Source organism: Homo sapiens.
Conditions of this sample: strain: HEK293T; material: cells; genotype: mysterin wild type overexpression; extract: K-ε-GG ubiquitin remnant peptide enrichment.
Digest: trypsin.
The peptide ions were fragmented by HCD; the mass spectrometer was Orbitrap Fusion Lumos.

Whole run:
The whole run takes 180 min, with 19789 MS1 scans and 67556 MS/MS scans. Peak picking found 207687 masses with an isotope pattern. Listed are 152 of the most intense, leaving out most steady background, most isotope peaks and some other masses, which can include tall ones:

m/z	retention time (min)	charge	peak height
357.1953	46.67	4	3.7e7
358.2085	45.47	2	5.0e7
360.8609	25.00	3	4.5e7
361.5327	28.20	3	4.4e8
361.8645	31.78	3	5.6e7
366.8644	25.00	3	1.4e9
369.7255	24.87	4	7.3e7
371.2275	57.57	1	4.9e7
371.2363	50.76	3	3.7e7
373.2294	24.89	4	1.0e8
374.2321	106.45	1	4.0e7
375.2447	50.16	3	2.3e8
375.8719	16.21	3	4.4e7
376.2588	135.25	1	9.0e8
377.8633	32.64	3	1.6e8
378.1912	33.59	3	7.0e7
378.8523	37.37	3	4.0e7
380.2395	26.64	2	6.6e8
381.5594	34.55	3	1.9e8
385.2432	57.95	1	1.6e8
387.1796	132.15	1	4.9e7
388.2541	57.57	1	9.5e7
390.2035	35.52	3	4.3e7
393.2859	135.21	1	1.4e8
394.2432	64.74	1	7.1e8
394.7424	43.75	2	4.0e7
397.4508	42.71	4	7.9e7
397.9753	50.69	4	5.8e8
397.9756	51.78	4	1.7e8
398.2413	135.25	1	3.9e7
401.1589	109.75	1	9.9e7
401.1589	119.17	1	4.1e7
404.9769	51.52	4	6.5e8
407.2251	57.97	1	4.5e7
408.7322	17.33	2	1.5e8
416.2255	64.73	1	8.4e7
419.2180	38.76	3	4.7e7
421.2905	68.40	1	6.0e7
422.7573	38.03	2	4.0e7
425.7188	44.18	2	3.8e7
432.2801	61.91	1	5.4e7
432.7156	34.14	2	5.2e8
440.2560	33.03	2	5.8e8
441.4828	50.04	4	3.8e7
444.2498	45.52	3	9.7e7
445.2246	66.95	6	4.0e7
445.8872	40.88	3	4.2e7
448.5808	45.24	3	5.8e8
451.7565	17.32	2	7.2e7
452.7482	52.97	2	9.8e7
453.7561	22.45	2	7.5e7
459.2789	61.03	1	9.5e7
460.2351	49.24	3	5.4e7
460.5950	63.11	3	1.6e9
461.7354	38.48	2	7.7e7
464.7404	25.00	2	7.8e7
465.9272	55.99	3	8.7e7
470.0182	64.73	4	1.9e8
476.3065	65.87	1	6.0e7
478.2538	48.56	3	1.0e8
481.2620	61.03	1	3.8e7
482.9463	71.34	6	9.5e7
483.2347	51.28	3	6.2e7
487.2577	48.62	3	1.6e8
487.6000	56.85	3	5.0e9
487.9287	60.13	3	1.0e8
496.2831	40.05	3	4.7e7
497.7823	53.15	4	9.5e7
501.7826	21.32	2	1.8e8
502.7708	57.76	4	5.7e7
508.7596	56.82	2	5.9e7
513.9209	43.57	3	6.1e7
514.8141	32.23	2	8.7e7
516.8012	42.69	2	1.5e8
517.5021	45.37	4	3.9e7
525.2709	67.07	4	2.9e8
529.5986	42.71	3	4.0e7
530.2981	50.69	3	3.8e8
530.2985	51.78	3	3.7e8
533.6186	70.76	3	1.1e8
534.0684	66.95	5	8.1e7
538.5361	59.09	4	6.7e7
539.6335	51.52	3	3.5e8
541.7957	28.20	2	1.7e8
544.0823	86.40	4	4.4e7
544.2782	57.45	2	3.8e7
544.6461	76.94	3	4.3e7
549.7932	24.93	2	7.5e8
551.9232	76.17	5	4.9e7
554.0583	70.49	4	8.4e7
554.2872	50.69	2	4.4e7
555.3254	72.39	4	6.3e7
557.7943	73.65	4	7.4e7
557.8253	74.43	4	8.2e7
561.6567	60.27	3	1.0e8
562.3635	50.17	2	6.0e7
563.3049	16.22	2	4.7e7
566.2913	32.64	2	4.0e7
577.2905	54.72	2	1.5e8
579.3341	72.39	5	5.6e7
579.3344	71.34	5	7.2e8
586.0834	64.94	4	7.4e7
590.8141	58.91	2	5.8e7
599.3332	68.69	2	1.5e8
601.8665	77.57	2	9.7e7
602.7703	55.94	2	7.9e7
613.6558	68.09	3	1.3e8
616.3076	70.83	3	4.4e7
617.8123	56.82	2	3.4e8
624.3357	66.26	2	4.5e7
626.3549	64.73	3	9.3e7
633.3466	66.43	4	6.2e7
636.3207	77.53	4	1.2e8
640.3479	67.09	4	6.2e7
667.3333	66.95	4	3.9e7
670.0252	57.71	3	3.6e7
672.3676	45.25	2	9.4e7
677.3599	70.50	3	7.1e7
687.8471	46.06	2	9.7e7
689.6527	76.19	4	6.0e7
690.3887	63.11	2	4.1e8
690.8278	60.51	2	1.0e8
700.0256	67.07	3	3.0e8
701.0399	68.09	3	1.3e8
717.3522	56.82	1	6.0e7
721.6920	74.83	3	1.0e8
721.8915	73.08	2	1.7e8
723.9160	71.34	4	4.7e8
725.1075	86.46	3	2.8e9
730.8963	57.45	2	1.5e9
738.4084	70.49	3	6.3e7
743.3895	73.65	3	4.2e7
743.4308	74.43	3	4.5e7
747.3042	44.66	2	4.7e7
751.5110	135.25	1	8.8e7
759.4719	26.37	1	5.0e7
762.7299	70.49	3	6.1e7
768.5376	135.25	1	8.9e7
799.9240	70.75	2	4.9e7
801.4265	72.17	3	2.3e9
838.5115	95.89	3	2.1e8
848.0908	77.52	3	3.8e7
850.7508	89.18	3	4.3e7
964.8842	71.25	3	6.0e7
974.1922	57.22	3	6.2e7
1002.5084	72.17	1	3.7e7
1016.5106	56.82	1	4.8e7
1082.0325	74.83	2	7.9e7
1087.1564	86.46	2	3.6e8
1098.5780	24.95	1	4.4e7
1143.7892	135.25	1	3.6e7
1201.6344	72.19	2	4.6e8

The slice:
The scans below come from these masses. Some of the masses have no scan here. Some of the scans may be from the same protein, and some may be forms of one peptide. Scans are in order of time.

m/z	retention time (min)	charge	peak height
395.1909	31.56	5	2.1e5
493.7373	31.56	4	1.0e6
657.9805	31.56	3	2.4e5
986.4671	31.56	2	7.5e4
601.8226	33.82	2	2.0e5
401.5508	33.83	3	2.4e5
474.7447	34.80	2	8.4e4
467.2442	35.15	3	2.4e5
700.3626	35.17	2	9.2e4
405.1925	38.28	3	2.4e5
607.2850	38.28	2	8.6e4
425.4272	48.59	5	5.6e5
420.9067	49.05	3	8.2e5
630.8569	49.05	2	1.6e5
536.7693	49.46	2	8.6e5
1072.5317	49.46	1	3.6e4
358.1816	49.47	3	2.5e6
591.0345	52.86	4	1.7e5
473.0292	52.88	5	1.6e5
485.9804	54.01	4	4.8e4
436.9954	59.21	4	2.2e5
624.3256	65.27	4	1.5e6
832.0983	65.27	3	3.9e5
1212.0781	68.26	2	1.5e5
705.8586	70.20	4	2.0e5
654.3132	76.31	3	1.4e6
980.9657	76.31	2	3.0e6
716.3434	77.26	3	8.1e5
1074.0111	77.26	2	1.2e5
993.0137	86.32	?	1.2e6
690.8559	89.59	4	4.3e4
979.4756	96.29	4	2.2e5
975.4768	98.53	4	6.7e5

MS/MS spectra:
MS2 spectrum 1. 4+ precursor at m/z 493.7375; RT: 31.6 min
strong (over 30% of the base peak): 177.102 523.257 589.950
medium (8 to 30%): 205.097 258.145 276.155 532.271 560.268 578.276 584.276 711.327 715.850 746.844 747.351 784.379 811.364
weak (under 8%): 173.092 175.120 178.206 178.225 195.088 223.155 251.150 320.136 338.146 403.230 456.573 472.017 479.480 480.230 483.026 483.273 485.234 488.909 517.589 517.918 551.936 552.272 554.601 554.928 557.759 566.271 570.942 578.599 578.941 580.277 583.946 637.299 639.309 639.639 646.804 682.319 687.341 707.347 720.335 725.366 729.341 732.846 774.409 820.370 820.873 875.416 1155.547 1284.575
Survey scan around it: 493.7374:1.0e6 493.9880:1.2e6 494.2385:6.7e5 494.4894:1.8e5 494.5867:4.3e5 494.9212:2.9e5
Annotated peaks: 276.155 [y2 +EK], 747.351 [y6], 875.416 [y7 +Q], 566.271 [y9++ +QQ], 687.341 [y10++ +K[GG]], 715.850 [y11++ +G], 589.950 [y14+++ +AEH], 479.480 [y15++++ +F], 205.097 [b2 +GF], 485.234 [b8++], 480.230 [b12+++], 784.379 [b13++ +E], 523.257 [b13+++], 258.145 [y2-H2O], 729.341 [y6-H2O], 557.759 [y9-NH3++], 707.347 [y11-NH3++], 711.327 [b12-NH3++], 177.102 [a2], 195.088 [internal-HG], 320.136 [internal-AEH-H2O], 338.146 [internal-AEH]
Sequence: GFAEHGK[GG]QQQGREEEK 0.99
Protein: Protein KHNYN (KHNYN, O15037)

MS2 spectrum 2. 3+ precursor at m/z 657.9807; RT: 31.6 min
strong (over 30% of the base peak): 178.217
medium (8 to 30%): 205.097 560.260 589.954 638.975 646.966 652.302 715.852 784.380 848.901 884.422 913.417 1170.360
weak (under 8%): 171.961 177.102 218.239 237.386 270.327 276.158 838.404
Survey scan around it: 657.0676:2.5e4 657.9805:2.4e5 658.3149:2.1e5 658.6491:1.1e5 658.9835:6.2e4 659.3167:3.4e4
The same neutral mass as scan 1, at another charge and at about the same time. Shared peaks include that scan's b2, b13++, y2, y11++ and y14+++.
Annotated peaks: 276.158 [y2 +EK], 715.852 [y11++], 884.422 [y14++ +AEH], 589.954 [y14+++], 638.975 [y15+++ +F], 205.097 [b2 +GF], 784.380 [b13++], 848.901 [b14++ +E], 913.417 [b15++ +E], 177.102 [a2], 652.302 [p-NH3+++]
Sequence: GFAEHGK[GG]QQQGREEEK 0.90
Protein: Protein KHNYN (KHNYN, O15037)

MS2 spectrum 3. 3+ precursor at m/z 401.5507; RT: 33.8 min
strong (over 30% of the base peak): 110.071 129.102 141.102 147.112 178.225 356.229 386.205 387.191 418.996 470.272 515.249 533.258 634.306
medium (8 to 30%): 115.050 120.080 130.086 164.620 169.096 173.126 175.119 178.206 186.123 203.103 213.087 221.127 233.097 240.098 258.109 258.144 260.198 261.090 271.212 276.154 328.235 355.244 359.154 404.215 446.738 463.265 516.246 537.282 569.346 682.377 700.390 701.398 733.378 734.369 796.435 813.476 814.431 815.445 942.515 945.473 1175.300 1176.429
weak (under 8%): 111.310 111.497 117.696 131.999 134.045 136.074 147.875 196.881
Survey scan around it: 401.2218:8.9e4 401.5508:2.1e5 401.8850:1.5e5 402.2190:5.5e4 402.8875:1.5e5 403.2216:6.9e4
Annotated peaks: 147.112 [y1 +K], 276.154 [y2 +E], 404.215 [y3 +Q], 533.258 [y4 +E], 634.306 [y5 +T], 733.378 [y6 +V], 356.229 [b2 +K[GG]L], 470.272 [b3 +N], 569.346 [b4 +V], 129.102 [y1-H2O], 130.086 [y1-NH3], 258.144 [y2-H2O], 386.205 [y3-H2O], 387.191 [y3-NH3], 515.249 [y4-H2O], 328.235 [a2], 359.154 [internal-TEQ]
Sequence: K[GG]LNVTEQEK 0.99
Protein: Alpha-enolase (ENO1, P06733)

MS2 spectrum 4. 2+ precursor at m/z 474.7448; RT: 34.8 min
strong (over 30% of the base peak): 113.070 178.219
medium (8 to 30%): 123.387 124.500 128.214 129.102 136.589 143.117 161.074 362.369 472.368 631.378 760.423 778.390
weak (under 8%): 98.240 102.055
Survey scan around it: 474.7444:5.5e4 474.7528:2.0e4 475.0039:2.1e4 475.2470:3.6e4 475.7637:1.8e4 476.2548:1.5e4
Annotated peaks: 631.378 [y4], 760.423 [y5 +E], 129.102 [y1-H2O], 161.074 [a2], 102.055 [immonium E]
Sequence: GMEELK[GG]K 0.85
Protein: Transcription elongation regulator 1 (TCERG1, O14776)

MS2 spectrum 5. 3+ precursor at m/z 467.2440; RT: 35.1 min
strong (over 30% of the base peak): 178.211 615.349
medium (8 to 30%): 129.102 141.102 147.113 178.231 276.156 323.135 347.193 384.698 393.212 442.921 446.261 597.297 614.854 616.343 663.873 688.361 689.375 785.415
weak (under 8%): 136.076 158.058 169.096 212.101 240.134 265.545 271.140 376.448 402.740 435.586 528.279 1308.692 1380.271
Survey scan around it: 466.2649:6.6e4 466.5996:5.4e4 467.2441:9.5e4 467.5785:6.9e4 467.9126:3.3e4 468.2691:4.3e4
Annotated peaks: 147.113 [y1 +K], 276.156 [y2 +E], 347.193 [y3 +A], 446.261 [y4 +V], 688.361 [y6 +NQ], 785.415 [y7 +P], 393.212 [y7++], 528.279 [b4], 129.102 [y1-H2O], 384.698 [y7-NH3++], 597.297 [b5-H2O]
Sequence: VK[GG]DASPNQVAEK 0.99
Protein: ER membrane protein complex subunit 8 (EMC8, O43402)

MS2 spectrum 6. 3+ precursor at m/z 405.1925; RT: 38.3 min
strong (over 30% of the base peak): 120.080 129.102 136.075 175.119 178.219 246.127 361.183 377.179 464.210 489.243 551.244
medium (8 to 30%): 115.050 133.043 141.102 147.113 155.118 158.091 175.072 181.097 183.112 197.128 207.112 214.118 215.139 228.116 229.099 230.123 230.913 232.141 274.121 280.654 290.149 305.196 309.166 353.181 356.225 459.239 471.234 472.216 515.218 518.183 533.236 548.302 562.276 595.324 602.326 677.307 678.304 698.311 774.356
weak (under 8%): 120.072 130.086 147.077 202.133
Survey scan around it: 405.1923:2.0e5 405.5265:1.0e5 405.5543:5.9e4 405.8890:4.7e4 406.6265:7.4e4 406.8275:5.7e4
Annotated peaks: 175.119 [y1 +R], 290.149 [y2 +D], 377.179 [y3 +S], 464.210 [y4 +S], 551.244 [y5 +S], 698.311 [y6 +F], 274.121 [b2 +C[Carbamidomethyl]I], 158.091 [y1-NH3], 533.236 [y5-H2O], 133.043 [a1], 246.127 [a2], 147.077 [internal-SS-CO], 175.072 [internal-SS], 120.080 [immonium F]
Sequence: C[Carbamidomethyl]IK[GG]FSSSDR 0.99
Protein: Transcription elongation regulator 1 (TCERG1, O14776)

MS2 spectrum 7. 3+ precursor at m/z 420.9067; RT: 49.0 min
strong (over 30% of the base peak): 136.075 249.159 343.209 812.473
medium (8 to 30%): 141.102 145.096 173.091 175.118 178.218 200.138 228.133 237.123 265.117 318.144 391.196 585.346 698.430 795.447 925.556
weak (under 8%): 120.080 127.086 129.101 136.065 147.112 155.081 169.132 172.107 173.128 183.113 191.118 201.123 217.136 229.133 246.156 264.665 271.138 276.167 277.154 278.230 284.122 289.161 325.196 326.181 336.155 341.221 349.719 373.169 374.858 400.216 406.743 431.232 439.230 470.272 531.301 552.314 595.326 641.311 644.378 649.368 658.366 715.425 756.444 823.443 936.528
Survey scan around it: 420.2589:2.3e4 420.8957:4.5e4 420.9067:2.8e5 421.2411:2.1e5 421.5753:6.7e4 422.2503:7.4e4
Annotated peaks: 175.118 [y1 +R], 246.156 [y2 +A], 343.209 [y3 +P], 172.107 [y3++], 585.346 [y4 +K[GG]], 698.430 [y5 +L], 349.719 [y5++], 812.473 [y6 +N], 406.743 [y6++], 925.556 [y7 +I], 173.091 [b2 +AT], 336.155 [b3 +Y], 325.196 [y3-H2O], 326.181 [y3-NH3], 795.447 [y6-NH3], 155.081 [b2-H2O], 318.144 [b3-H2O], 431.232 [b4-H2O], 145.096 [a2], 200.138 [internal-IN-CO], 228.133 [internal-IN], 237.123 [internal-TY-CO], 249.159 [internal-YI-CO], 265.117 [internal-TY], 277.154 [internal-YI], 391.196 [internal-YIN], 470.272 [internal-NLK[GG]], 136.075 [immonium Y]
Sequence: ATYINLK[GG]PAR 0.99
Protein: CUE domain-containing protein 2 (CUEDC2, Q9H467)

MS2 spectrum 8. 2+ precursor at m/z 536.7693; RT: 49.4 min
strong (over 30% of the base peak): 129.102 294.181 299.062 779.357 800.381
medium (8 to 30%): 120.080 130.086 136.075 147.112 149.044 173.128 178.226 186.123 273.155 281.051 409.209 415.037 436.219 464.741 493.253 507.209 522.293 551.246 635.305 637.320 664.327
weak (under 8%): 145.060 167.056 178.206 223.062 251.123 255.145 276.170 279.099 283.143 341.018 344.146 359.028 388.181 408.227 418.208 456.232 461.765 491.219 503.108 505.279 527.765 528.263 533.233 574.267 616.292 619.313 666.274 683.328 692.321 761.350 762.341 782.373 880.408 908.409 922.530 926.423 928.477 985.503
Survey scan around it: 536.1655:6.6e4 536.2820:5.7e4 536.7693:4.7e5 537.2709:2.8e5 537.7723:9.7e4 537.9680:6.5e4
Annotated peaks: 147.112 [y1 +K], 294.181 [y2 +F], 409.209 [y3 +D], 522.293 [y4 +L], 637.320 [y5 +D], 800.381 [y6 +Y], 928.477 [y7 +K], 464.741 [y7++], 985.503 [y8 +G], 493.253 [y8++], 145.060 [b2 +SG], 273.155 [b3 +K], 436.219 [b4 +Y], 551.246 [b5 +D], 664.327 [b6 +L], 779.357 [b7 +D], 926.423 [b8 +F], 129.102 [y1-H2O], 130.086 [y1-NH3], 276.170 [y2-H2O], 619.313 [y5-H2O], 782.373 [y6-H2O], 456.232 [y7-NH3++], 255.145 [b3-H2O], 418.208 [b4-H2O], 533.233 [b5-H2O], 761.350 [b7-H2O], 908.409 [b8-H2O], 408.227 [a4], 527.765 [p-H2O++], 186.123 [internal-GK], 279.099 [internal-YD], 344.146 [internal-DLD], 507.209 [internal-YDLD], 120.080 [immonium F], 136.075 [immonium Y], 528.263 [p-H2O++ isotope]
Sequence: SGKYDLDFK 0.99
Protein: Alpha-enolase (ENO1, P06733)

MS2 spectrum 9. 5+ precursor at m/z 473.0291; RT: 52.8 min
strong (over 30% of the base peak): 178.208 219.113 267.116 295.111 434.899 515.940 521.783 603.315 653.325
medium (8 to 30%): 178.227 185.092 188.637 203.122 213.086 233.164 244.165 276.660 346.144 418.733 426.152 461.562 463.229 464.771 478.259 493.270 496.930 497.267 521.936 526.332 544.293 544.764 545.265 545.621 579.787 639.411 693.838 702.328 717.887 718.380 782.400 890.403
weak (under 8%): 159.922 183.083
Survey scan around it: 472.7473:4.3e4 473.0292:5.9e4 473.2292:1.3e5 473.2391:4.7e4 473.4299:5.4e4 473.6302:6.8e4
Annotated peaks: 244.165 [y2 +PK], 418.733 [y7++], 717.887 [y11++], 782.400 [y12++ +E], 521.936 [y12+++], 545.621 [y13+++ +A], 295.111 [b2 +YM], 426.152 [b3 +M], 267.116 [a2]
Sequence: YMMVDSAEDQK[GG]IHRPMAPK 0.90
Protein: CUE domain-containing protein 2 (CUEDC2, Q9H467)

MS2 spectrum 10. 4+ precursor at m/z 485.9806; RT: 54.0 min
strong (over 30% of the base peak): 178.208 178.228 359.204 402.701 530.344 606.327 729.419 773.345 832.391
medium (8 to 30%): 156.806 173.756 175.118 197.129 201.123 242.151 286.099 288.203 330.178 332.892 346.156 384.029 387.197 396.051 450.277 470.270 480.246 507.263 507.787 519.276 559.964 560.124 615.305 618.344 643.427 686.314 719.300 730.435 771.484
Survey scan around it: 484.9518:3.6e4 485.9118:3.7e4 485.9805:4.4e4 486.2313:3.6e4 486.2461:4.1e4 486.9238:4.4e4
Annotated peaks: 175.118 [y1 +R], 359.204 [y3 +PS], 686.314 [y6 +PDD], 773.345 [y7 +S], 387.197 [b3 +SGK[GG]]
Sequence: SGK[GG]YDLDFKSPDDPSR 0.60; else SGKYDLDFK[GG]SPDDPSR 0.25
Same sequence; the site is what is uncertain.
Protein: Alpha-enolase (ENO1, P06733)

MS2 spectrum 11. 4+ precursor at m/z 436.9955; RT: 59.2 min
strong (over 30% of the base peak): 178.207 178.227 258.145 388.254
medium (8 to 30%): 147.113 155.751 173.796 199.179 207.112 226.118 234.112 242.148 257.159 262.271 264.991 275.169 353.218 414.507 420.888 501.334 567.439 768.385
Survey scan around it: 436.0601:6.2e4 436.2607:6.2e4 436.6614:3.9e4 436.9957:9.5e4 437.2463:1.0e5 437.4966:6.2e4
Annotated peaks: 147.113 [y1 +K], 275.169 [y2 +Q], 388.254 [y3 +L], 501.334 [y4 +I], 768.385 [b7], 257.159 [y2-H2O], 258.145 [y2-NH3]
Sequence: GPQKDELK[GG]SFILQK 0.75; else GPQK[GG]DELKSFILQK 0.15
Same sequence; the site is what is uncertain.
Protein: CUE domain-containing protein 2 (CUEDC2, Q9H467)

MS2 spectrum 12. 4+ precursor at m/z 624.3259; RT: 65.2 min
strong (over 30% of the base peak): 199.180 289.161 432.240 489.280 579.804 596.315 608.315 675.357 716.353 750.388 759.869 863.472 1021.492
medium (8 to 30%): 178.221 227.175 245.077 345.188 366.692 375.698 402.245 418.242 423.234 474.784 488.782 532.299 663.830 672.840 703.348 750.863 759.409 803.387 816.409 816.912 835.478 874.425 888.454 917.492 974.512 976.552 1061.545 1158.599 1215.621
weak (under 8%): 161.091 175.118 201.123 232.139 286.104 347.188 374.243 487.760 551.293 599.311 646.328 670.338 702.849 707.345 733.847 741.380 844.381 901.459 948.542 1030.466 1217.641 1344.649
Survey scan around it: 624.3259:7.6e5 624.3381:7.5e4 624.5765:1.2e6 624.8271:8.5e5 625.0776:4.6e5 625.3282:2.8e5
Annotated peaks: 175.118 [y1 +R], 232.139 [y2 +G], 289.161 [y3 +G], 402.245 [y4 +L], 489.280 [y5 +S], 675.357 [y6 +W], 917.492 [y7 +K[GG]], 974.512 [y8 +G], 487.760 [y8++], 1061.545 [y9 +S], 1158.599 [y10 +P], 579.804 [y10++], 1215.621 [y11 +G], 608.315 [y11++], 1344.649 [y12 +E], 672.840 [y12++], 716.353 [y13++ +S], 759.869 [y14++ +S], 816.409 [y15++ +L], 901.459 [y17++ +GL], 345.188 [b3 +TSR], 596.315 [b6 +PPG], 347.188 [b7++ +P], 750.388 [b8 +G], 375.698 [b8++], 863.472 [b9 +L], 432.240 [b9++], 976.552 [b10 +L], 488.782 [b10++], 532.299 [b11++ +S], 599.311 [y11-H2O++], 663.830 [y12-H2O++], 707.345 [y13-H2O++], 750.863 [y14-H2O++], 366.692 [b8-H2O++], 423.234 [b9-H2O++], 161.091 [a2], 835.478 [a9], 199.180 [internal-LL-CO], 201.123 [internal-LS], 227.175 [internal-LL], 816.912 [y15++ isotope]
Sequence: TSRPPGPGLLSSEGPSGK[GG]WSLGGR 0.99
Protein: Pecanex-like protein 3 (PCNX3, Q9H6A9)

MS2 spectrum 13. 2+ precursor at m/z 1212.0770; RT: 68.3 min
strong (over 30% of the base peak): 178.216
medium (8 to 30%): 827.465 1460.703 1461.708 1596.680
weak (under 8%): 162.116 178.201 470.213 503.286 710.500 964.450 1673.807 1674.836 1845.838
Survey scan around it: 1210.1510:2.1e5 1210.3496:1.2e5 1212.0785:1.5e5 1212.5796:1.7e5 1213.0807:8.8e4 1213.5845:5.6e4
Annotated peaks: 503.286 [y4], 827.465 [y7 +PNI], 1460.703 [y14], 1673.807 [y16 +NV], 1596.680 [b15], 1461.708 [y14 isotope]
Sequence: YGK[GG]DATNVGDEGGFAPNILENK 0.60
Protein: Alpha-enolase (ENO1, P06733), if the peptide is right

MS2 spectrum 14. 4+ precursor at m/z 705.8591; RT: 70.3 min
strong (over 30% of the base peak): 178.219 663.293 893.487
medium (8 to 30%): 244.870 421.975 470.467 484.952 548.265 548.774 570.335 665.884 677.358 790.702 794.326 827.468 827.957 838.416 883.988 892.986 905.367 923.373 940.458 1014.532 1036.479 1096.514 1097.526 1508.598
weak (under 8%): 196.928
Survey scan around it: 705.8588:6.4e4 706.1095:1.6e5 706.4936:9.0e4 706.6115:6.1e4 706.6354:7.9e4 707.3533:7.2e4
Annotated peaks: 548.265 [y5], 663.293 [y6 +D], 794.326 [y7 +M], 923.373 [y8 +E], 1036.479 [y9 +I], 827.468 [b13++], 892.986 [b14++ +M], 905.367 [y8-H2O], 883.988 [b14-H2O++], 893.487 [b14++ isotope]
Sequence: KLNVTEQEKIDK[GG]LMIEMDGTENK 0.40; else KLNVTEQEK[GG]IDKLMIEMDGTENK 0.25; else K[GG]LNVTEQEKIDKLMIEMDGTENK 0.20
Same sequence; the site is what is uncertain.
Protein: Alpha-enolase (ENO1, P06733)

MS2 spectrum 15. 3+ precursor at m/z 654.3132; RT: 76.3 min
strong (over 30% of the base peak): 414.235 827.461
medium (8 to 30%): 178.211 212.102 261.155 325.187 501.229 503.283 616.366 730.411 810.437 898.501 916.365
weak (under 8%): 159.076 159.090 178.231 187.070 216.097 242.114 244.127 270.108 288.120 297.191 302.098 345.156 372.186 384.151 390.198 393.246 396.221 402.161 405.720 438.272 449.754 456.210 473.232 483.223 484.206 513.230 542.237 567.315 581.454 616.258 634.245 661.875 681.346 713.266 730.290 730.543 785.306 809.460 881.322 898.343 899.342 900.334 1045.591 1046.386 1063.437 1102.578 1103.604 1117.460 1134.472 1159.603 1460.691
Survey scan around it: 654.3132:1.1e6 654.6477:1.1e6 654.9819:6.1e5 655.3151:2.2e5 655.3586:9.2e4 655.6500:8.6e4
Annotated peaks: 261.155 [y2 +NK], 390.198 [y3 +E], 503.283 [y4 +L], 616.366 [y5 +I], 730.411 [y6 +N], 827.461 [y7 +P], 414.235 [y7++], 898.501 [y8 +A], 449.754 [y8++], 1102.578 [y10 +GF], 1159.603 [y11 +G], 1460.691 [y14 +GDE], 187.070 [b2 +DA], 288.120 [b3 +T], 402.161 [b4 +N], 501.229 [b5 +V], 916.365 [b10], 1063.437 [b11 +F], 1134.472 [b12 +A], 244.127 [y2-NH3], 372.186 [y3-H2O], 809.460 [y7-H2O], 810.437 [y7-NH3], 405.720 [y7-NH3++], 270.108 [b3-H2O], 384.151 [b4-H2O], 483.223 [b5-H2O], 484.206 [b5-NH3], 785.306 [b8-NH3], 898.343 [b10-H2O], 899.342 [b10-NH3], 159.076 [a2], 473.232 [a5], 212.102 [internal-PN], 216.097 [internal-TN], 302.098 [internal-GDE], 325.187 [internal-PNI], 438.272 [internal-PNIL], 567.315 [internal-PNILE]
Sequence: DATNVGDEGGFAPNILENK 0.99
Protein: Alpha-enolase (ENO1, P06733)

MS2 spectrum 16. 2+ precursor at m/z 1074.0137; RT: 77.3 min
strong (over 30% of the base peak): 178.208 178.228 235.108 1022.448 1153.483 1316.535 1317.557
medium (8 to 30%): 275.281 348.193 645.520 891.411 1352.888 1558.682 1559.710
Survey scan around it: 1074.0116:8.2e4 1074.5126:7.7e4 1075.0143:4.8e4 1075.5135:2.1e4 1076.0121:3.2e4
Annotated peaks: 891.411 [y8], 1022.448 [y9 +M], 1153.483 [y10 +M], 1316.535 [y11 +Y], 1558.682 [y12 +K[GG]], 235.108 [b2 +SF], 348.193 [b3 +I]
Sequence: SFILQK[GG]YMMVDSAEDQK 0.90
Protein: CUE domain-containing protein 2 (CUEDC2, Q9H467)

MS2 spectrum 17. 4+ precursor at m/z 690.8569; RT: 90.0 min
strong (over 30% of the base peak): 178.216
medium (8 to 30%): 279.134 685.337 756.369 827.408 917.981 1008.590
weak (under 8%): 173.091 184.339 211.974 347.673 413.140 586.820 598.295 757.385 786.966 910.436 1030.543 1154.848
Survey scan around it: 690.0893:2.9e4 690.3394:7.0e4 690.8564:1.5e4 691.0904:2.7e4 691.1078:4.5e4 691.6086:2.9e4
Annotated peaks: 598.295 [y4], 685.337 [y5 +S], 756.369 [y6 +A], 827.408 [y7 +A], 173.091 [b2 +TA], 917.981 [b17++]
Sequence: TAIGK[GG]AGYTDKVVIGMDVAASEFFR 0.45; else TAIGKAGYTDK[GG]VVIGMDVAASEFFR 0.40
Same sequence; the site is what is uncertain.
Protein: Alpha-enolase (ENO1, P06733)

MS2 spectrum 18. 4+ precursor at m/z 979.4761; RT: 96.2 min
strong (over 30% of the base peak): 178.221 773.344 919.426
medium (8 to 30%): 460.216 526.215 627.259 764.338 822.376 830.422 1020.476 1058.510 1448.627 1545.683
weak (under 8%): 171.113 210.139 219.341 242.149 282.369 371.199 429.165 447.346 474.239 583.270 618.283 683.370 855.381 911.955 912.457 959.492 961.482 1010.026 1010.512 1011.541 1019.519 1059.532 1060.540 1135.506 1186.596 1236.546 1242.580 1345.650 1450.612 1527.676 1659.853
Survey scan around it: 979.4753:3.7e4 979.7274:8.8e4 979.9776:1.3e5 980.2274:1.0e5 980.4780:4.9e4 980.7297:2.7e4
Annotated peaks: 618.283 [y5], 822.376 [y7 +GF], 919.426 [y8 +P], 460.216 [y8++], 1020.476 [y9 +T], 1135.506 [y10 +D], 1236.546 [y11 +T], 1448.627 [y13 +PD], 1545.683 [y14 +P], 773.344 [y14++], 171.113 [b2 +GL], 242.149 [b3 +A], 683.370 [b7], 1058.510 [b10 +M[Oxidation]EV], 1659.853 [b15], 911.955 [b16++ +Y], 1527.676 [y14-H2O], 764.338 [y14-H2O++], 959.492 [b17-H2O++], 1010.026 [b18-H2O++], 1010.512 [b18-NH3++], 526.215 [internal-PPDTD], 627.259 [internal-PPDTDT], 912.457 [b16++ isotope]
Sequence: GLAEALQM[Oxidation]EVKPYNVYITVAYPPDTDTPGFAEENR 0.99
Protein: 3-ketodihydrosphingosine reductase (KDSR, Q06136)

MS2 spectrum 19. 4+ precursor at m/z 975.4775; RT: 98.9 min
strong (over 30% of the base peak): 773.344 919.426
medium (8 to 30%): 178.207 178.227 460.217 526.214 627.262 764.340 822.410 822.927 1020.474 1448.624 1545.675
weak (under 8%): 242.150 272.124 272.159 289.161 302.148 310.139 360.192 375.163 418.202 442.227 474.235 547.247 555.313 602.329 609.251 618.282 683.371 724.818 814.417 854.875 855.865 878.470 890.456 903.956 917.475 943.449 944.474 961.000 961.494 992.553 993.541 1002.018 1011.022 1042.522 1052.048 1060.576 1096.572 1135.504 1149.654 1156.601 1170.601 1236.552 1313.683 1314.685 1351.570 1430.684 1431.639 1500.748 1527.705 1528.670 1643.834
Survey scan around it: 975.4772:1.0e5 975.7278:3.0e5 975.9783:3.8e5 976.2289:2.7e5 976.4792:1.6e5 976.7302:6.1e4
Against scan 18, the neutral mass is about 15.99 Da lighter. Shared peaks include that scan's y8, y8++, y9, y10, y11, y13, y14 and y14++. Moved by the same mass, divided by the ion's charge: scan 18's b10 to 1042.522, b15 to 1643.834, b16++ to 903.956.
Annotated peaks: 289.161 [y2 +NR], 418.202 [y3 +E], 547.247 [y4 +E], 618.282 [y5 +A], 919.426 [y8 +PGF], 460.217 [y8++], 1020.474 [y9 +T], 1135.504 [y10 +D], 1236.552 [y11 +T], 1351.570 [y12 +D], 1448.624 [y13 +P], 724.818 [y13++], 1545.675 [y14 +P], 773.344 [y14++], 854.875 [y15++ +Y], 242.150 [b3 +GLA], 442.227 [b5 +EA], 555.313 [b6 +L], 683.371 [b7 +Q], 814.417 [b8 +M], 943.449 [b9 +E], 1042.522 [b10 +V], 1643.834 [b15], 903.956 [b16++ +Y], 1011.022 [b18++ +IT], 764.340 [y14-H2O++], 1002.018 [b18-H2O++], 1052.048 [b19-NH3++], 272.124 [internal-AEA], 272.159 [internal-TVA], 302.148 [internal-PGF], 310.139 [internal-PPD], 375.163 [internal-PYN], 474.235 [internal-PYNV], 526.214 [internal-PPDTD], 627.262 [internal-PPDTDT]
Sequence: GLAEALQMEVKPYNVYITVAYPPDTDTPGFAEENR 0.99
Protein: 3-ketodihydrosphingosine reductase (KDSR, Q06136)

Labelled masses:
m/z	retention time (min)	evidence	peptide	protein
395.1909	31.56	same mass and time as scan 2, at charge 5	GFAEHGK[GG]QQQGREEEK	KHNYN
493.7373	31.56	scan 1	GFAEHGK[GG]QQQGREEEK	KHNYN
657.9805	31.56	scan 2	GFAEHGK[GG]QQQGREEEK	KHNYN
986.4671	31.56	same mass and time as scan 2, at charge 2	GFAEHGK[GG]QQQGREEEK	KHNYN
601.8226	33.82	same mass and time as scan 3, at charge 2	K[GG]LNVTEQEK	ENO1
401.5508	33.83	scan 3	K[GG]LNVTEQEK	ENO1
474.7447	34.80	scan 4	GMEELK[GG]K	TCERG1
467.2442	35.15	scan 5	VK[GG]DASPNQVAEK	EMC8
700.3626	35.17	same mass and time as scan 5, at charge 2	VK[GG]DASPNQVAEK	EMC8
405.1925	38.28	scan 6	C[Carbamidomethyl]IK[GG]FSSSDR	TCERG1
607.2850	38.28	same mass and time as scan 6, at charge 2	C[Carbamidomethyl]IK[GG]FSSSDR	TCERG1
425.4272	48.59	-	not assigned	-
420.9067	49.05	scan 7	ATYINLK[GG]PAR	CUEDC2
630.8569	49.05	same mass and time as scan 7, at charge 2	ATYINLK[GG]PAR	CUEDC2
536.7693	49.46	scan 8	SGKYDLDFK	ENO1
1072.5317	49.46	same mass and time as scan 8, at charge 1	SGKYDLDFK	ENO1
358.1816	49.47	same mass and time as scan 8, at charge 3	SGKYDLDFK	ENO1
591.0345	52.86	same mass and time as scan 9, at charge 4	YMMVDSAEDQK[GG]IHRPMAPK	CUEDC2
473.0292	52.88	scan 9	YMMVDSAEDQK[GG]IHRPMAPK	CUEDC2
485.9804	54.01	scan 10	SGK[GG]YDLDFKSPDDPSR (site uncertain)	ENO1
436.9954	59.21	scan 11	GPQKDELK[GG]SFILQK (site uncertain)	CUEDC2
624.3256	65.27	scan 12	TSRPPGPGLLSSEGPSGK[GG]WSLGGR	PCNX3
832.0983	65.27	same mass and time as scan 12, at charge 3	TSRPPGPGLLSSEGPSGK[GG]WSLGGR	PCNX3
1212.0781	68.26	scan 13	YGK[GG]DATNVGDEGGFAPNILENK (uncertain)	ENO1, if the peptide is right
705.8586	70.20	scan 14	KLNVTEQEKIDK[GG]LMIEMDGTENK (site uncertain)	ENO1
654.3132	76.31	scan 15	DATNVGDEGGFAPNILENK	ENO1
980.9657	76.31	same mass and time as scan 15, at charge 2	DATNVGDEGGFAPNILENK	ENO1
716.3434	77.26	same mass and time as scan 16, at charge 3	SFILQK[GG]YMMVDSAEDQK	CUEDC2
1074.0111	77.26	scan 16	SFILQK[GG]YMMVDSAEDQK	CUEDC2
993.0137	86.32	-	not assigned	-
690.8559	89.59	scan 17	TAIGK[GG]AGYTDKVVIGMDVAASEFFR (site uncertain)	ENO1
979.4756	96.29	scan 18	GLAEALQM[Oxidation]EVKPYNVYITVAYPPDTDTPGFAEENR	KDSR
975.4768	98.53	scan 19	GLAEALQMEVKPYNVYITVAYPPDTDTPGFAEENR	KDSR

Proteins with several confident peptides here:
- Scans 3, 8, 10, 14, 15 and 17: 6 peptides of Alpha-enolase (ENO1, P06733). These scans cover residues 81-103, 203-221 and 229-269 of its 434 residues. Scan 13 may belong here too.
- Scans 4 and 6: 2 peptides of Transcription elongation regulator 1 (TCERG1, O14776). These scans cover residues 580-586 and 990-998 of its 1098 residues.
- Scans 7, 9, 11 and 16: 4 peptides of CUE domain-containing protein 2 (CUEDC2, Q9H467). These scans cover residues 206-238 and 273-282 of its 287 residues.